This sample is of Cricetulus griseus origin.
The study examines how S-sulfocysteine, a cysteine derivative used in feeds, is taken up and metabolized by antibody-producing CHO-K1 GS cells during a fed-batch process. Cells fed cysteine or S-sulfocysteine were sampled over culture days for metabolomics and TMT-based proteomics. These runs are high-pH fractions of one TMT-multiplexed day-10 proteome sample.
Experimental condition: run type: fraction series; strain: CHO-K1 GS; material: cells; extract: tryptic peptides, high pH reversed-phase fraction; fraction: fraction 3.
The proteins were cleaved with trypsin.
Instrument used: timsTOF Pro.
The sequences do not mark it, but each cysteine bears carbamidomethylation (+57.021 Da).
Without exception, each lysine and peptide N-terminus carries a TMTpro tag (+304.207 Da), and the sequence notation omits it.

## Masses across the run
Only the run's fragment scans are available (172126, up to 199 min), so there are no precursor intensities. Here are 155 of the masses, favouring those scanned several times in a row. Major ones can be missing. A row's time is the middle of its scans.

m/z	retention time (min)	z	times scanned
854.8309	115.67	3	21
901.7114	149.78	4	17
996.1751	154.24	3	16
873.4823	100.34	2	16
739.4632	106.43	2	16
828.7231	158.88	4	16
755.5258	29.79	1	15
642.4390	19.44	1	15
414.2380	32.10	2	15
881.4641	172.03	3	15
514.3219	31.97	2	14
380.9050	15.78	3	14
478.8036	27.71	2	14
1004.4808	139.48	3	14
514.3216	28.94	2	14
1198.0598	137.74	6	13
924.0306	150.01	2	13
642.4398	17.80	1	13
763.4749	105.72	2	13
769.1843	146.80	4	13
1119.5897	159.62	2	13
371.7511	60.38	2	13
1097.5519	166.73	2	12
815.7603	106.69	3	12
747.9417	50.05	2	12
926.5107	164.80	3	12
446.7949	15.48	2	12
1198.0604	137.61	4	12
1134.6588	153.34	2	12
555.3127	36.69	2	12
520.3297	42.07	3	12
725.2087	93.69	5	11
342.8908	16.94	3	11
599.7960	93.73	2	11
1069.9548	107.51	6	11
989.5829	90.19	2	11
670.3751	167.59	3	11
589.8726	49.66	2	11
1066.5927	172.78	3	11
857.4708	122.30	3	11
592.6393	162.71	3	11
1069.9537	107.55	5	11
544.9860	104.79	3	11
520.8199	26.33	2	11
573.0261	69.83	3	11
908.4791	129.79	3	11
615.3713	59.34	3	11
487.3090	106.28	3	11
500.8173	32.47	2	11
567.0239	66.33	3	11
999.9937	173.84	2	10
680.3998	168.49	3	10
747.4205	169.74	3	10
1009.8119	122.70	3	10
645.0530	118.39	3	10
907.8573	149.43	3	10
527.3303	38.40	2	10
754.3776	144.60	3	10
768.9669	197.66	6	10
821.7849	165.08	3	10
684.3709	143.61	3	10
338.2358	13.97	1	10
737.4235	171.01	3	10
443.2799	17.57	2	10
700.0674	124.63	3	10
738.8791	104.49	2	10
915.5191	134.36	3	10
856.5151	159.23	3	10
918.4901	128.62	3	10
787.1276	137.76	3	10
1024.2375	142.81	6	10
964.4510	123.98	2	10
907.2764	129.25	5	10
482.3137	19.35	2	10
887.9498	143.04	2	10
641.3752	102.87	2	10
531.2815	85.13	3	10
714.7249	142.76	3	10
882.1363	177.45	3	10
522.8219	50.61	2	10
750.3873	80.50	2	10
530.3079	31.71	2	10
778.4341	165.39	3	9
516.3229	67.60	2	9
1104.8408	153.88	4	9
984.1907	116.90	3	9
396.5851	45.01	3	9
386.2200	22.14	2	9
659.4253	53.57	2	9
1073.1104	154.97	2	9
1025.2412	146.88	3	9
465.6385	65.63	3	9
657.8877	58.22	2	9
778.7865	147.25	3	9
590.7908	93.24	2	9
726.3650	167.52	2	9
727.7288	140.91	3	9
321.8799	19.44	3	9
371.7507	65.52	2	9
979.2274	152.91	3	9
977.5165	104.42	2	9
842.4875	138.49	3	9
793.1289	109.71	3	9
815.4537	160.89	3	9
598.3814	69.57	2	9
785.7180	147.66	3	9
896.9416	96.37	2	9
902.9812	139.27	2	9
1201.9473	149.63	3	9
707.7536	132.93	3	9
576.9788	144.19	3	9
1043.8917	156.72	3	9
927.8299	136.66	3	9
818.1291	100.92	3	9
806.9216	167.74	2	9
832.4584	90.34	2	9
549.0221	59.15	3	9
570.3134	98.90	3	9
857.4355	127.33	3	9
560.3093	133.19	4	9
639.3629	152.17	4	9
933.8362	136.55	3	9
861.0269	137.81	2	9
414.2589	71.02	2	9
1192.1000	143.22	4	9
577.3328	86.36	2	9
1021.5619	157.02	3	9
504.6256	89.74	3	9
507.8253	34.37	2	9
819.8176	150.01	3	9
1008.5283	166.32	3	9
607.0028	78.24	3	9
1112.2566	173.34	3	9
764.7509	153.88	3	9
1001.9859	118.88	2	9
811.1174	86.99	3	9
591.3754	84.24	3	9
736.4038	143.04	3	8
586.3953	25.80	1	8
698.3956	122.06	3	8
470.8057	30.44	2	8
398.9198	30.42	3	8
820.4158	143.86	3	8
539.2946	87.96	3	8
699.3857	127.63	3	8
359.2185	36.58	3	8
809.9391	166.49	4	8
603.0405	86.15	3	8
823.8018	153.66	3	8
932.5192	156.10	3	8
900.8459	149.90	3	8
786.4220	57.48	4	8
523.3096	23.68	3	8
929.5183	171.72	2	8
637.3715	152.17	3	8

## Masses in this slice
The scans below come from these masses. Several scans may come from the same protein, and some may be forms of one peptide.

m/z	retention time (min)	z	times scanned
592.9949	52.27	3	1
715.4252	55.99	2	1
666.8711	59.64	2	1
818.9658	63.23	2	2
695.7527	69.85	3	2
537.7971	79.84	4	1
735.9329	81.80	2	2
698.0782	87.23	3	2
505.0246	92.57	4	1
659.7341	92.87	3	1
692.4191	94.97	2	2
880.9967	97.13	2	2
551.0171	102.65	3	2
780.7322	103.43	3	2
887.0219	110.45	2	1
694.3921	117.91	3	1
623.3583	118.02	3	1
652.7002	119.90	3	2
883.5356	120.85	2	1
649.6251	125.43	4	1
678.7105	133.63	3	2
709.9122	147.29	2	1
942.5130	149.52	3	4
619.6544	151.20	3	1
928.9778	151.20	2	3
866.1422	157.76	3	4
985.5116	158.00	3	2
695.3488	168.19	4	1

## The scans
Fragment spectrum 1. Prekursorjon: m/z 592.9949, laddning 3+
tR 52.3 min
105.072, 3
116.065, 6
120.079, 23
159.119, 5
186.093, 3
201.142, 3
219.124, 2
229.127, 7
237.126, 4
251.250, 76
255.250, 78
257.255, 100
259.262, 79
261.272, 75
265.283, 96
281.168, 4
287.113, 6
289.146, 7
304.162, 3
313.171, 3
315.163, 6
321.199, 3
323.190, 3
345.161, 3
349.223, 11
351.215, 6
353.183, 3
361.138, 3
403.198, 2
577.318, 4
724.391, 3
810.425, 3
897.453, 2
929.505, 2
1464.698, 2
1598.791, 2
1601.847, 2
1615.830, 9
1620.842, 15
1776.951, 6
Annotated peaks: y2 at 304.162 | b3 at 577.318 | b4 at 724.391 | imm F at 120.079
Potential peptides:
1. GSQFTSKEER | 0.90

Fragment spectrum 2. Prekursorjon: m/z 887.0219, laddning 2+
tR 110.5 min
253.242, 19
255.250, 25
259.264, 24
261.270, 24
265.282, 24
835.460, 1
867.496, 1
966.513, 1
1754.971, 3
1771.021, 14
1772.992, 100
Annotated peaks: b6 at 966.513
Potential peptides:
1. LQAGEYVSLGK | 0.60
2. something unlisted | 0.40

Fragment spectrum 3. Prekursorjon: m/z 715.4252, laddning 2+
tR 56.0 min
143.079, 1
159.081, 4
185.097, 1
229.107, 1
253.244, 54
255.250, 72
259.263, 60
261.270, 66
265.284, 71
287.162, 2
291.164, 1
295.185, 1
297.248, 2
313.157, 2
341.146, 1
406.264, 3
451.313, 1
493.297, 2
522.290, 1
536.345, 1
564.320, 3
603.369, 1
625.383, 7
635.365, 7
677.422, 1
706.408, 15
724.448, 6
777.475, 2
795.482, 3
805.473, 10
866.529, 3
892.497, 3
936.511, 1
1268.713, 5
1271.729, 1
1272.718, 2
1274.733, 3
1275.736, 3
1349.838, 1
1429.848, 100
Annotated peaks: y1 at 451.313 | y3 at 625.383 | y4 at 724.448 | y5 at 795.482 | y6 at 866.529 | b1 at 406.264 | b2 at 493.297 | b3 at 564.320 | b4 at 635.365 | b5 at 706.408 | b6 at 805.473 | b7 at 892.497 | y5-H2O at 777.475 | a3 at 536.345 | precursor at 1429.848
Potential peptides:
1. TSAAAVSSK | 0.90

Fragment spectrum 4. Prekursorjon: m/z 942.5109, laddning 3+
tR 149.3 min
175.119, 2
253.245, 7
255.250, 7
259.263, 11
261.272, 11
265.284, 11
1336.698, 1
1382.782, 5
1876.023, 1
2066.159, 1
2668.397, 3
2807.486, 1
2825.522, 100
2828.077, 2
Annotated peaks: y1 at 175.119 | y14 at 1876.023 | b7 at 1382.782 | b14 at 2066.159 | precursor at 2825.522
Potential peptides:
1. GDCTVLKPTLMAAVPEIMDR | 0.60
2. something unlisted | 0.40

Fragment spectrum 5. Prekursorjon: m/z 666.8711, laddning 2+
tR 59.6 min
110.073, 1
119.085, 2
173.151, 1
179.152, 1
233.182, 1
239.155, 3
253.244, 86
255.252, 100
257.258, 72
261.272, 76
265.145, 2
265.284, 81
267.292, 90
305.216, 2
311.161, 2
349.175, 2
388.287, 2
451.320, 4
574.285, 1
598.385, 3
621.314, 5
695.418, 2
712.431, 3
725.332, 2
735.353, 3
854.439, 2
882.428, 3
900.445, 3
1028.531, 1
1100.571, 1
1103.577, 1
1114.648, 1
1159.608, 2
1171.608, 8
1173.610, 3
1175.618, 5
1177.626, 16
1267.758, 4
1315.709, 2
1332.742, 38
Annotated peaks: y1 at 451.320 | y2 at 598.385 | y3 at 712.431 | b4 at 621.314 | b5 at 735.353 | b6 at 882.428 | precursor at 1332.742 | intact tag at 305.216
Potential peptides:
1. GGSDNFK | 0.45
2. something unlisted | 0.55

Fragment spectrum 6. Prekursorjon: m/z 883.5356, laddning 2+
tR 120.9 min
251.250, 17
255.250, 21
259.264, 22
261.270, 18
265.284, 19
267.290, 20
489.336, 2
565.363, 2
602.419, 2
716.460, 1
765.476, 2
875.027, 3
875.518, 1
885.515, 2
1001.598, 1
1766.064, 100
Annotated peaks: y2 at 565.363 | y4 at 765.476 | b2 at 489.336 | b3 at 602.419 | b4 at 716.460 | b7 at 1001.598 | precursor-NH3++ at 875.027 | precursor at 1766.064
Potential peptides:
1. AILNGIDSINK | 0.90

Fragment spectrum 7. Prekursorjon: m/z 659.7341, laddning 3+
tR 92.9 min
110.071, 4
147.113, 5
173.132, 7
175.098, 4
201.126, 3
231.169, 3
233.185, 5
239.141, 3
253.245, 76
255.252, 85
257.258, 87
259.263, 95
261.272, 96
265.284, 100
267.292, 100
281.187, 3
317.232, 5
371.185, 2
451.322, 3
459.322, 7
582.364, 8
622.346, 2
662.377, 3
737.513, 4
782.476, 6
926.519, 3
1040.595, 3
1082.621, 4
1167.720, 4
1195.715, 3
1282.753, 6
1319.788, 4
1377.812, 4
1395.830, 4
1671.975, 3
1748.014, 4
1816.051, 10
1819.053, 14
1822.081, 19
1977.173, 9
Annotated peaks: y1 at 451.322 | y2 at 582.364 | y4 at 782.476 | b1 at 737.513 | b4 at 1082.621 | b5 at 1195.715 | b6 at 1282.753 | b7 at 1395.830 | b7-H2O at 1377.812 | a5 at 1167.720 | precursor at 1977.173
Potential peptides:
1. KEESISLMK | 0.90

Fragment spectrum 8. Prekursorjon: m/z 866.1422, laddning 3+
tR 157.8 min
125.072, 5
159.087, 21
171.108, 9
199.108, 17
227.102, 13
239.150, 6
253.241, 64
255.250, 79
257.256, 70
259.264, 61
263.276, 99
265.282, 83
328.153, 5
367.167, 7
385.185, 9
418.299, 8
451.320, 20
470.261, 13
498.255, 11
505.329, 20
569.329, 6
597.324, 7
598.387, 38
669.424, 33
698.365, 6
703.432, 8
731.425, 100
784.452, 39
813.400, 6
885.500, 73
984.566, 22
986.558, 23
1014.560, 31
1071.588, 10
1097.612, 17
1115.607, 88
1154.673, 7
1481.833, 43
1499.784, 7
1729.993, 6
Annotated peaks: y1 at 451.320 | y2 at 598.387 | y3 at 669.424 | y4 at 784.452 | y5 at 885.500 | y6 at 984.566 | y8 at 1154.673 | y11 at 1481.833 | b1 at 418.299 | b2 at 505.329 | b4 at 731.425 | b6 at 1014.560 | b7 at 1115.607 | b11 at 1499.784 | y8-NH3++ at 569.329 | a4 at 703.432 | a6 at 986.558 | internal TP at 199.108 | internal PE at 227.102 | internal TPE at 328.153 | internal PWT at 385.185 | internal PETGL at 498.255 | internal PETGLV at 597.324
Potential peptides:
1. LSPEPWTPETGLVTDAFK | 0.99

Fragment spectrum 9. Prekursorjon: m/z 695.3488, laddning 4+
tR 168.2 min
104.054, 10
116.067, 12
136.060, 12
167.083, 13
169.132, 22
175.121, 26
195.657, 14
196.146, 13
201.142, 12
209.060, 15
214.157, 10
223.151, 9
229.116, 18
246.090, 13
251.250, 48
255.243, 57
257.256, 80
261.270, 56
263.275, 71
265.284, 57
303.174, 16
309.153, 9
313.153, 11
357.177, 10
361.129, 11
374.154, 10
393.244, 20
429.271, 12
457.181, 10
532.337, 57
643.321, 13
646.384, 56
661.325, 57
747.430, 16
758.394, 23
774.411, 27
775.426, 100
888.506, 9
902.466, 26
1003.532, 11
Annotated peaks: y1 at 175.121 | y2 at 303.174 | y5 at 661.325 | y6 at 774.411 | y7 at 902.466 | b2 at 532.337 | b3 at 646.384 | b4 at 775.426 | b5 at 888.506 | b6 at 1003.532 | y5-H2O at 643.321 | b4-NH3 at 758.394 | a4 at 747.430 | internal ID at 229.116 | internal MN at 246.090 | internal NEI at 357.177 | imm M at 104.054
Potential peptides:
1. INNEIDQLMNQMQQIETQQR | 0.99

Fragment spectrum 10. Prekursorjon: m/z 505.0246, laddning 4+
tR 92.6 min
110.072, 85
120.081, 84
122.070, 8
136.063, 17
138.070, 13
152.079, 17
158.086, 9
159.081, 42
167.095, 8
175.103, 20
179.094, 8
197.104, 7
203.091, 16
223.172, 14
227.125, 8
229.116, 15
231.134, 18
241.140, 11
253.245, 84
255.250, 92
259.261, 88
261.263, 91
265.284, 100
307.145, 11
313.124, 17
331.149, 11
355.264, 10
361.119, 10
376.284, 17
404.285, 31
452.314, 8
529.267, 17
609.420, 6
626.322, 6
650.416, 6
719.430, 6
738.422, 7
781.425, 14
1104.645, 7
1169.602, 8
Annotated peaks: y4 at 529.267 | y9 at 1169.602 | b1 at 404.285 | b4 at 719.430 | y6-NH3 at 781.425 | a1 at 376.284 | imm H at 110.072 | imm F at 120.081
Potential peptides:
1. VLSDEFSHLRPEQR | 0.55
2. something unlisted | 0.45

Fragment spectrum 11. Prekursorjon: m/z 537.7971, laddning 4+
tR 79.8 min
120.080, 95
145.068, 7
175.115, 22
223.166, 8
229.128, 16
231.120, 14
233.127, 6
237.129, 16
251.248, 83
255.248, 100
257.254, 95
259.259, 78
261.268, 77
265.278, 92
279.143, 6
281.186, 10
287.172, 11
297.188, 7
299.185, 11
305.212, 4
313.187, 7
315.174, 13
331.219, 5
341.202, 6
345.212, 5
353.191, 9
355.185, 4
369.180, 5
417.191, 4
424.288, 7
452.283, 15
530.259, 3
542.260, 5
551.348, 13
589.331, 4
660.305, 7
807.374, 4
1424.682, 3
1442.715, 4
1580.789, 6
Annotated peaks: y2 at 331.219 | b1 at 452.283 | b2 at 551.348 | y6-NH3 at 660.305 | y7-NH3 at 807.374 | y11-NH3 at 1580.789 | a1 at 424.288 | imm F at 120.080 | intact tag at 305.212
Potential peptides:
1. FVPDKEFSGSDRR | 0.90

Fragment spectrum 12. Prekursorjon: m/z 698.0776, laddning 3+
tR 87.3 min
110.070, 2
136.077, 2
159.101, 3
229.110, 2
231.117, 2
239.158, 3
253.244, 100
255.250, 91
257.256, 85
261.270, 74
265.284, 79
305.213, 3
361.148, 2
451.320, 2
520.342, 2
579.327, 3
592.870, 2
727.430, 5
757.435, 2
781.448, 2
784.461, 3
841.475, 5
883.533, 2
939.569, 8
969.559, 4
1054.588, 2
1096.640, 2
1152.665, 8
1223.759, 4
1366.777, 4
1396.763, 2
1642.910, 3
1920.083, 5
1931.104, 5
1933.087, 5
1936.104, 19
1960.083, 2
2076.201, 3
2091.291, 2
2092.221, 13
Annotated peaks: y1 at 451.320 | y3 at 727.430 | y4 at 841.475 | y6 at 1054.588 | b3 at 939.569 | precursor at 2092.221 | intact tag at 305.213
Potential peptides:
1. SKDVNVNFEK | 0.90

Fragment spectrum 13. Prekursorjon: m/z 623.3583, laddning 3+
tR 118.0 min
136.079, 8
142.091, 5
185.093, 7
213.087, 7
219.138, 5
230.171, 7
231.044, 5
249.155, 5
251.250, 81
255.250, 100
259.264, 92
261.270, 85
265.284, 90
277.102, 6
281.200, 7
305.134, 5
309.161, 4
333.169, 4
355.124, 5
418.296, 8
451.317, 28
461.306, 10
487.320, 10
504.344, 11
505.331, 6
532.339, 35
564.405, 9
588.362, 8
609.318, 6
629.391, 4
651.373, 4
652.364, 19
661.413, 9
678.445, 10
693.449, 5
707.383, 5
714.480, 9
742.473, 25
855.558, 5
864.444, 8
Annotated peaks: y1 at 451.317 | y2 at 564.405 | y3 at 693.449 | b2 at 461.306 | b3 at 532.339 | b4 at 629.391 | b5 at 742.473 | b6 at 855.558 | a3 at 504.344 | a5 at 714.480
Potential peptides:
1. VGAPLICCEIK | 0.99

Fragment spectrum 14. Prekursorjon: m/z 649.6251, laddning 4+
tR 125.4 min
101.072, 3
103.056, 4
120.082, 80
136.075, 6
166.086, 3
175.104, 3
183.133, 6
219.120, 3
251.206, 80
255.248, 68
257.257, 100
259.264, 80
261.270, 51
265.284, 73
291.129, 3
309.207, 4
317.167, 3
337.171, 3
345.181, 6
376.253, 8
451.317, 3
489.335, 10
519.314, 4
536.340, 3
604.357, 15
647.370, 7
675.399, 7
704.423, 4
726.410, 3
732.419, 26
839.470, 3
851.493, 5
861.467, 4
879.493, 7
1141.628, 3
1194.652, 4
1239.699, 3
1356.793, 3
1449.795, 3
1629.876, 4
Annotated peaks: y1 at 451.317 | y6 at 1356.793 | b1 at 376.253 | b2 at 489.335 | b3 at 604.357 | b4 at 732.419 | b5 at 879.493 | b5-H2O at 861.467 | a4 at 704.423 | a5 at 851.493 | imm Q at 101.072 | imm F at 120.082
Potential peptides:
1. ALDQFVNFSEQKEK | 0.90

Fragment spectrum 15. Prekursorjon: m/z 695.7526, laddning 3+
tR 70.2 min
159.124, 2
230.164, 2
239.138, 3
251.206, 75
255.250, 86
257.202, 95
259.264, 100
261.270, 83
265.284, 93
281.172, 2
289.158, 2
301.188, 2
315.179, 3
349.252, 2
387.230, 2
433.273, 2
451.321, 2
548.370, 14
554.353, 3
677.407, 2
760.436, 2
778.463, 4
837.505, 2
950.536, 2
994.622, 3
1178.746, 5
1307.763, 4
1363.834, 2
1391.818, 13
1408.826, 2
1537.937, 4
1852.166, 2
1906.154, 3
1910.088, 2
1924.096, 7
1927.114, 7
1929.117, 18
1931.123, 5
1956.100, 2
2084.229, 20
Annotated peaks: y1 at 451.321 | y2 at 548.370 | y3 at 677.407 | y4 at 778.463 | b1 at 433.273 | b3 at 994.622 | b4++ at 554.353 | b5 at 1178.746 | b6 at 1307.763 | b7 at 1408.826 | b7-NH3 at 1391.818 | b8-H2O++ at 760.436
Potential peptides:
1. QKELAETEPK | 0.90

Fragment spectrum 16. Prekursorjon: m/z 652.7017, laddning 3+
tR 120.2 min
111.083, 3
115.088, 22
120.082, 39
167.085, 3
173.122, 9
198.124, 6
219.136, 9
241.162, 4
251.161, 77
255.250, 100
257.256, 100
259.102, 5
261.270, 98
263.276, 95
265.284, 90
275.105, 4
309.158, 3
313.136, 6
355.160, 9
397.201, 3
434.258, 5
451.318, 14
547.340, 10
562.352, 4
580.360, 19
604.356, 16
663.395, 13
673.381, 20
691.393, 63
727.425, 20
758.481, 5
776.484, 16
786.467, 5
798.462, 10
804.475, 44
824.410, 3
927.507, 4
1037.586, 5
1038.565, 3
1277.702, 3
Annotated peaks: y1 at 451.318 | y2 at 580.360 | y3 at 727.425 | y4 at 798.462 | y5 at 927.507 | b1 at 434.258 | b2 at 547.340 | b3 at 604.356 | b4 at 691.393 | b5 at 804.475 | y2-H2O at 562.352 | b4-H2O at 673.381 | b5-H2O at 786.467 | a4 at 663.395 | a5 at 776.484 | internal PQE at 355.160 | imm F at 120.082
Potential peptides:
1. ELGSLPQEAFEK | 0.99

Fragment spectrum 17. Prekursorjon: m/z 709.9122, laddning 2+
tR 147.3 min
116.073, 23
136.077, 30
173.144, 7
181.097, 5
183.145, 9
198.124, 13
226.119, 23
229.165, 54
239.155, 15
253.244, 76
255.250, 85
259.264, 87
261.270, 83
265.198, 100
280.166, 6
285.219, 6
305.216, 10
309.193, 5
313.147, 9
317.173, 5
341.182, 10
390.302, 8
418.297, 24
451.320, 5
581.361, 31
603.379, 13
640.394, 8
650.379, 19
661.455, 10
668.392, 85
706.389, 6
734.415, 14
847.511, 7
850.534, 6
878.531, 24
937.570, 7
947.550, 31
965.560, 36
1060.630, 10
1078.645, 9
Annotated peaks: y3 at 341.182 | b1 at 418.297 | b2 at 581.361 | b3 at 668.392 | b5 at 878.531 | b6 at 965.560 | b7 at 1078.645 | y2-H2O at 226.119 | b3-H2O at 650.379 | b6-H2O at 947.550 | b7-H2O at 1060.630 | a1 at 390.302 | a3 at 640.394 | a5 at 850.534 | a6 at 937.570 | imm Y at 136.077 | intact tag at 305.216
Potential peptides:
1. IYSPLSLPQP | 0.99

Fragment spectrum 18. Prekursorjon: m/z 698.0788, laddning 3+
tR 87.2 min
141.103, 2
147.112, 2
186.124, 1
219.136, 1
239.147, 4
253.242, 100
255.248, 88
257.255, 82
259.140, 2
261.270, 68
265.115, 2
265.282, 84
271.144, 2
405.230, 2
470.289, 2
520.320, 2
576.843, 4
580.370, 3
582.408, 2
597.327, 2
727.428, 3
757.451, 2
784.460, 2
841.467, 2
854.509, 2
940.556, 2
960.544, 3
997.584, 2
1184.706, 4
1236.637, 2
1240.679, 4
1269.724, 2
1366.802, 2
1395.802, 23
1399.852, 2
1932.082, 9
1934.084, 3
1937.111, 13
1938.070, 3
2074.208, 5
Annotated peaks: y2 at 580.370 | y3 at 727.428 | y4 at 841.467 | y5 at 940.556 | b3++ at 470.289 | b5++ at 576.843
Potential peptides:
1. SKDVNVNFEK | 0.80
2. something unlisted | 0.20

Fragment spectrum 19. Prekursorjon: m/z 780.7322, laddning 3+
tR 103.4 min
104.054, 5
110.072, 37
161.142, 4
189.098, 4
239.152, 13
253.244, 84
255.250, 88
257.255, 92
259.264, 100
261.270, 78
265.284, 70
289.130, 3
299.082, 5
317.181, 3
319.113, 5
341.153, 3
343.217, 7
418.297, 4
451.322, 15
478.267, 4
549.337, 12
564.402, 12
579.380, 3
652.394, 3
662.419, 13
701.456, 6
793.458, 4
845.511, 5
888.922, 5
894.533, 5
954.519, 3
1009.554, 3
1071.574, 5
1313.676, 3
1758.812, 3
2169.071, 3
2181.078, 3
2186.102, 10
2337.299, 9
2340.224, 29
Annotated peaks: y1 at 451.322 | y2 at 579.380 | b3 at 652.394 | b7 at 954.519 | imm M at 104.054
Potential peptides:
1. SLFTGSGSCEMNSVQK | 0.55
2. something unlisted | 0.45

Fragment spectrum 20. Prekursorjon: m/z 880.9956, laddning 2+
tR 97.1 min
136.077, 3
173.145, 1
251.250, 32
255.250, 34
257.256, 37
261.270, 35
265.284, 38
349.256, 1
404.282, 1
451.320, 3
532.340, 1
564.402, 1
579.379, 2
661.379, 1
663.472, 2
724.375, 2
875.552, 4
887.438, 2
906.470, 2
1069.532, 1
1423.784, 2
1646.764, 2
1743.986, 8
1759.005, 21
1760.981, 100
Annotated peaks: y1 at 451.320 | y2 at 579.379 | b1 at 404.282 | b2 at 532.340 | b3 at 661.379 | b5 at 906.470 | b6 at 1069.532 | precursor at 1760.981 | imm Y at 136.077
Potential peptides:
1. VQEMNYIQK | 0.90
Looks chimeric with: SSGTSYPDVLK [z=2] - y2 at 564.402 | y3 at 663.472 | b5 at 724.375 | y5 at 875.552 | b6 at 887.438

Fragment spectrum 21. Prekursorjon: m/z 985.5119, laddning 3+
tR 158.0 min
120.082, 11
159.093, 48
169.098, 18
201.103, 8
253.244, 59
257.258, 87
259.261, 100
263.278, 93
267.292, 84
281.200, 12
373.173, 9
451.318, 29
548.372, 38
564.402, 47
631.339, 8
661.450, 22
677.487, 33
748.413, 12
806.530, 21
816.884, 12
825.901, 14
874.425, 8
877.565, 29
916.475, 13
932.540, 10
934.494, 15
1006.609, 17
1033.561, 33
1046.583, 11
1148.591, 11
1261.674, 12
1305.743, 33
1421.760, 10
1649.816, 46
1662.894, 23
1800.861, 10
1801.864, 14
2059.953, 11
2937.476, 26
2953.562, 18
Annotated peaks: y1 at 451.318 | y2 at 564.402 | y3 at 677.487 | y4 at 806.530 | y5 at 877.565 | y6 at 1006.609 | y9 at 1305.743 | b5 at 748.413 | b6 at 934.494 | b7 at 1033.561 | b8 at 1148.591 | b9 at 1261.674 | b6-H2O at 916.475 | b14-NH3 at 1800.861 | b16-H2O at 2059.953 | imm W at 159.093 | b14-NH3 13C at 1801.864
Potential peptides:
1. GIEGSWVDICNNPAMEAEILK | 0.99

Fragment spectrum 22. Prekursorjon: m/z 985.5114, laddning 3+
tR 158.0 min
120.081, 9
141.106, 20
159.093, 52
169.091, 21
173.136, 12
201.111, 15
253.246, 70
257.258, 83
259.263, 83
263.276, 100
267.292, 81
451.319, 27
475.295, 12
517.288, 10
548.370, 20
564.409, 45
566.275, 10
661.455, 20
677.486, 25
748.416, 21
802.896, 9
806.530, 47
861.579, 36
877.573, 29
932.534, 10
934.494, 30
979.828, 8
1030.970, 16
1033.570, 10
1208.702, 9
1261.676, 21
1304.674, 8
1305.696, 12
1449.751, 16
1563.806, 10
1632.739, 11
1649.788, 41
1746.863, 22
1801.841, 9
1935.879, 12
Same precursor as scan 21 and at about the same time. Shared peaks include scan 21's b6, b7, b9, y1, y2, y3, y4 and y5.
Annotated peaks: y1 at 451.319 | y2 at 564.409 | y3 at 677.486 | y4 at 806.530 | y5 at 877.573 | y8 at 1208.702 | b5 at 748.416 | b6 at 934.494 | b7 at 1033.570 | b9 at 1261.676 | b12 at 1649.788 | b13 at 1746.863 | b12-NH3 at 1632.739 | precursor-NH3+++ at 979.828 | imm W at 159.093
Potential peptides:
1. GIEGSWVDICNNPAMEAEILK | 0.99

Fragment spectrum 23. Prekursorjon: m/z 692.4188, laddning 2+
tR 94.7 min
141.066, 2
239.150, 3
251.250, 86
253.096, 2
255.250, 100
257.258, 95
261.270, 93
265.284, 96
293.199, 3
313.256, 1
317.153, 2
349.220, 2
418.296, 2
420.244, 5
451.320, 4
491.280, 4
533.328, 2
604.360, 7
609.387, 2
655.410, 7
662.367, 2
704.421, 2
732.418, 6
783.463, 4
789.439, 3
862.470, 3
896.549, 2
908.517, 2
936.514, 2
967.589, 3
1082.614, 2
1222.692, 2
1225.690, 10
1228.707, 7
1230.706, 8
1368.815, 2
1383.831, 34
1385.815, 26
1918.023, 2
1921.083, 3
Annotated peaks: y1 at 451.320 | y3 at 609.387 | b1 at 418.296 | b2 at 533.328 | b3 at 662.367 | b5 at 862.470 | precursor at 1383.831
Potential peptides:
1. LDELSAK | 0.90

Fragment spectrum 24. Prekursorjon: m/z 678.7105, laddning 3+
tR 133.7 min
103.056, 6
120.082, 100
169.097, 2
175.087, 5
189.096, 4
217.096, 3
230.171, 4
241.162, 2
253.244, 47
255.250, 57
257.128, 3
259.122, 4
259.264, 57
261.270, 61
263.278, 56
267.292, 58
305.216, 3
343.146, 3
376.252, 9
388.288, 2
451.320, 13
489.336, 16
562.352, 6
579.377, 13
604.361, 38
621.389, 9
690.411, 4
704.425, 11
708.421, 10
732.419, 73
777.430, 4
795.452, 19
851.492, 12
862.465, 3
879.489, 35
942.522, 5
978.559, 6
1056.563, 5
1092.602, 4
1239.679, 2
Compared with scan 14, this peptide measures about 561.36 Da lighter. Recurring here: that scan's b1, b2, b3, b4, b5 and y1.
Annotated peaks: y1 at 451.320 | y2 at 579.377 | y3 at 708.421 | y4 at 795.452 | y5 at 942.522 | y6 at 1056.563 | b1 at 376.252 | b2 at 489.336 | b3 at 604.361 | b4 at 732.419 | b5 at 879.489 | b6 at 978.559 | b7 at 1092.602 | b8 at 1239.679 | y2-NH3 at 562.352 | y3-H2O at 690.411 | b5-NH3 at 862.465 | a4 at 704.425 | a5 at 851.492 | imm F at 120.082 | intact tag at 305.216
Potential peptides:
1. ALDQFVNFSEQK | 0.99

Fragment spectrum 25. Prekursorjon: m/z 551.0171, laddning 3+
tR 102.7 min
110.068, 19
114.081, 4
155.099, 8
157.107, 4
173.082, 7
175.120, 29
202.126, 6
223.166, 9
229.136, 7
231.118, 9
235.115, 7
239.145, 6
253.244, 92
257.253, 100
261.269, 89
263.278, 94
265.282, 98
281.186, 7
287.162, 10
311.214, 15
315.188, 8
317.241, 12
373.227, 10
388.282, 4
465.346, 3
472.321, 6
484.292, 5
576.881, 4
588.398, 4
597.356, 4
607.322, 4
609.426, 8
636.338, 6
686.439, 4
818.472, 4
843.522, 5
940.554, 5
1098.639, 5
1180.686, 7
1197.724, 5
Annotated peaks: y1 at 175.120 | y4 at 472.321 | y1-H2O at 157.107
Potential peptides:
1. AKLEEALLR | 0.35
2. something unlisted | 0.65

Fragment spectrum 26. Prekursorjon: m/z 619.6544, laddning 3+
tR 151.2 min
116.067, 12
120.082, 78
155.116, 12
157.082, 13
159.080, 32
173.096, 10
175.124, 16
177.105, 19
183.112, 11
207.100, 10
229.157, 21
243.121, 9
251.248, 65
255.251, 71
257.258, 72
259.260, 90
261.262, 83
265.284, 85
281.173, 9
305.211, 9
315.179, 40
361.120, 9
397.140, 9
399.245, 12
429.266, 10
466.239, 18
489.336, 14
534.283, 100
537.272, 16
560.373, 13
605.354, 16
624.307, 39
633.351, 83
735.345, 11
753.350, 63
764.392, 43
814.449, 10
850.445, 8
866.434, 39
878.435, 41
Annotated peaks: y4 at 466.239 | y5 at 537.272 | y6 at 624.307 | y7 at 753.350 | y8 at 866.434 | b2 at 534.283 | b3 at 633.351 | b4 at 764.392 | b5 at 878.435 | y7-H2O at 735.345 | a3 at 605.354 | imm F at 120.082 | intact tag at 305.211
Potential peptides:
1. NDVMNLLESAGFSR | 0.99

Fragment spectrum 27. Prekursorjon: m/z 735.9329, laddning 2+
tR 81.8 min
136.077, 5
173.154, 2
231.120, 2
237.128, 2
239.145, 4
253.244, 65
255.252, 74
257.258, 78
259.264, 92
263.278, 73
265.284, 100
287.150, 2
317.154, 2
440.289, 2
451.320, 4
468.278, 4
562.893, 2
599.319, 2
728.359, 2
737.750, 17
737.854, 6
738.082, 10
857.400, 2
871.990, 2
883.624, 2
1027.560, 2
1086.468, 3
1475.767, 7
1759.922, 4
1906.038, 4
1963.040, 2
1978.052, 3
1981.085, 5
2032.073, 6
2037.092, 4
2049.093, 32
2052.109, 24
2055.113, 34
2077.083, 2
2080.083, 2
Annotated peaks: nothing assigned
Potential peptides: unidentified

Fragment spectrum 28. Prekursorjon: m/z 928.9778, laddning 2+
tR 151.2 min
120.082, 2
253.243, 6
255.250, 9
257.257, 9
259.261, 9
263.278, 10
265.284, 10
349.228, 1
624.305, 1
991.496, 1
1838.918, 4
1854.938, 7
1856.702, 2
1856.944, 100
Annotated peaks: y6 at 624.305 | precursor at 1856.944 | imm F at 120.082
Potential peptides:
1. NDVMNLLESAGFSR | 0.60
2. something unlisted | 0.40

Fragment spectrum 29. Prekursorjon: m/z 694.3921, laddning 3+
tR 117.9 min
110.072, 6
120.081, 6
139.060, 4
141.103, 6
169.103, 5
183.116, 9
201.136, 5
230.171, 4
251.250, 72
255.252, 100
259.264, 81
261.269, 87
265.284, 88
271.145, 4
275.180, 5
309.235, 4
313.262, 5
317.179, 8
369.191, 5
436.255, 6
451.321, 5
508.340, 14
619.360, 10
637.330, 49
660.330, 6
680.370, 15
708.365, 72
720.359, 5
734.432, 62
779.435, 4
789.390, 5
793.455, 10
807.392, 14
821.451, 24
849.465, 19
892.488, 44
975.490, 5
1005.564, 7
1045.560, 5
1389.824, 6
Annotated peaks: y1 at 451.321 | y2 at 508.340 | y4 at 734.432 | y5 at 849.465 | b1 at 436.255 | b3 at 637.330 | b4 at 708.365 | b5 at 821.451 | b6 at 892.488 | b7 at 1005.564 | a4 at 680.370 | a5 at 793.455
Potential peptides:
1. MSNALAIQVDPEGK | 0.99

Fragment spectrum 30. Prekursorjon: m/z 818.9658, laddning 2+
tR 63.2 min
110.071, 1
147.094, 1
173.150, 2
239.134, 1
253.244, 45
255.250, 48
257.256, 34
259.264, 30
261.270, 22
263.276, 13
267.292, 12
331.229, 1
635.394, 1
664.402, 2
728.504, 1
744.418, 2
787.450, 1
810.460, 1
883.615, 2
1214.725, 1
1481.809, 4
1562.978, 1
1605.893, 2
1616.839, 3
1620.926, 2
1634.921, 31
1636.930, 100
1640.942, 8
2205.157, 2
Annotated peaks: nothing assigned
Potential peptides: unidentified

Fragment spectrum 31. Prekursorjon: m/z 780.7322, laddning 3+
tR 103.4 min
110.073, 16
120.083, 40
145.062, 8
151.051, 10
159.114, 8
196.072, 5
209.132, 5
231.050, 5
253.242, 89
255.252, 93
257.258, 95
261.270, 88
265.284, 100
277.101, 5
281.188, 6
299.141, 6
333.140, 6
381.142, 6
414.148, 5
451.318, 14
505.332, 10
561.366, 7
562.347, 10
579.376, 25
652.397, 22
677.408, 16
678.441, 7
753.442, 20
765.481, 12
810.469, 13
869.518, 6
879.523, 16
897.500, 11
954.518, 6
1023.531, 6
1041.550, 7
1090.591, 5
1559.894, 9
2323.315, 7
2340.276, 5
Annotated peaks: y1 at 451.318 | y2 at 579.376 | y3 at 678.441 | y4 at 765.481 | y5 at 879.523 | b2 at 505.332 | b3 at 652.397 | b4 at 753.442 | b5 at 810.469 | b6 at 897.500 | b7 at 954.518 | b8 at 1041.550 | y2-H2O at 561.366 | y2-NH3 at 562.347 | b8-H2O at 1023.531 | imm F at 120.083
Potential peptides:
1. SLFTGSGSCEMNSVQK | 0.99

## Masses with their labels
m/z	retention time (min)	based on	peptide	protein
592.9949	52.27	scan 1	GSQFTSKEER	Smc3
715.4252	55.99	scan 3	TSAAAVSSK	Dock8
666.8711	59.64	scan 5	GGSDNFK (only a guess)	Ptges3, if the peptide is right
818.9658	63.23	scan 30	unknown	-
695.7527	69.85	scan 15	QKELAETEPK	Smc3
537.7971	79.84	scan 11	FVPDKEFSGSDRR	Snw1
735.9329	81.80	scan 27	unknown	-
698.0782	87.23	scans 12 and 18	SKDVNVNFEK	Ptges3
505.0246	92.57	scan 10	VLSDEFSHLRPEQR (uncertain)	Smc3, if the peptide is right
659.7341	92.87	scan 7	KEESISLMK	Smc3
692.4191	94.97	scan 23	LDELSAK	Smc3
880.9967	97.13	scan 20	VQEMNYIQK	long-chain-fatty-acid--CoA ligase (A0A8C2M8S7)
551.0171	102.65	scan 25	AKLEEALLR (only a guess)	Dock8, if the peptide is right
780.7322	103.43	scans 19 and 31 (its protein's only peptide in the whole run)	SLFTGSGSCEMNSVQK	Sin3b (rests on one peptide)
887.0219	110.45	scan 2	LQAGEYVSLGK (uncertain)	long-chain-fatty-acid--CoA ligase (A0A8C2M8S7), if the peptide is right
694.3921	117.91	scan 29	MSNALAIQVDPEGK	Snw1
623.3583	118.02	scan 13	VGAPLICCEIK	long-chain-fatty-acid--CoA ligase (A0A8C2M8S7)
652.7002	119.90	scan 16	ELGSLPQEAFEK	Smc3
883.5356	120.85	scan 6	AILNGIDSINK	Smc3
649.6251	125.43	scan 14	ALDQFVNFSEQKEK	Smc3
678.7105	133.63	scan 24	ALDQFVNFSEQK	Smc3
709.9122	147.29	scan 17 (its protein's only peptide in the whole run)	IYSPLSLPQP	MT-ATP8 (rests on one peptide)
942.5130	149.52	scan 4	GDCTVLKPTLMAAVPEIMDR (uncertain)	long-chain-fatty-acid--CoA ligase (A0A8C2M8S7), if the peptide is right
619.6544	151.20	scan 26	NDVMNLLESAGFSR	Smc3
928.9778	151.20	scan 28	NDVMNLLESAGFSR (uncertain)	Smc3, if the peptide is right
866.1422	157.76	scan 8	LSPEPWTPETGLVTDAFK	long-chain-fatty-acid--CoA ligase (A0A8C2M8S7)
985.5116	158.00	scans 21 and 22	GIEGSWVDICNNPAMEAEILK	long-chain-fatty-acid--CoA ligase (A0A8C2M8S7)
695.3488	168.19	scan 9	INNEIDQLMNQMQQIETQQR	Smc3

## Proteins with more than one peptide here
- Scans 1, 6, 7, 9, 14, 15, 16, 23, 24 and 26: 10 peptides of Structural maintenance of chromosomes protein (Smc3, A0A9J7FPC2). These scans cover residues 119-132, 172-180, 239-245, 341-350, 382-391, 504-514, 707-726, 945-956 and 986-999 of its 1217 residues. Scans 10 and 28 may belong here too.
- Scans 8, 13, 20, 21 and 22: 4 peptides of long-chain-fatty-acid--CoA ligase (LOC100772169, A0A8C2M8S7). These scans cover residues 389-397, 488-498, 631-651 and 673-690 of its 711 residues. Scans 2 and 4 may belong here too.
- Scans 11 and 29: 2 peptides of SNW domain-containing protein 1 (Snw1, G3H633). These scans cover residues 82-95 and 472-484 of its 536 residues.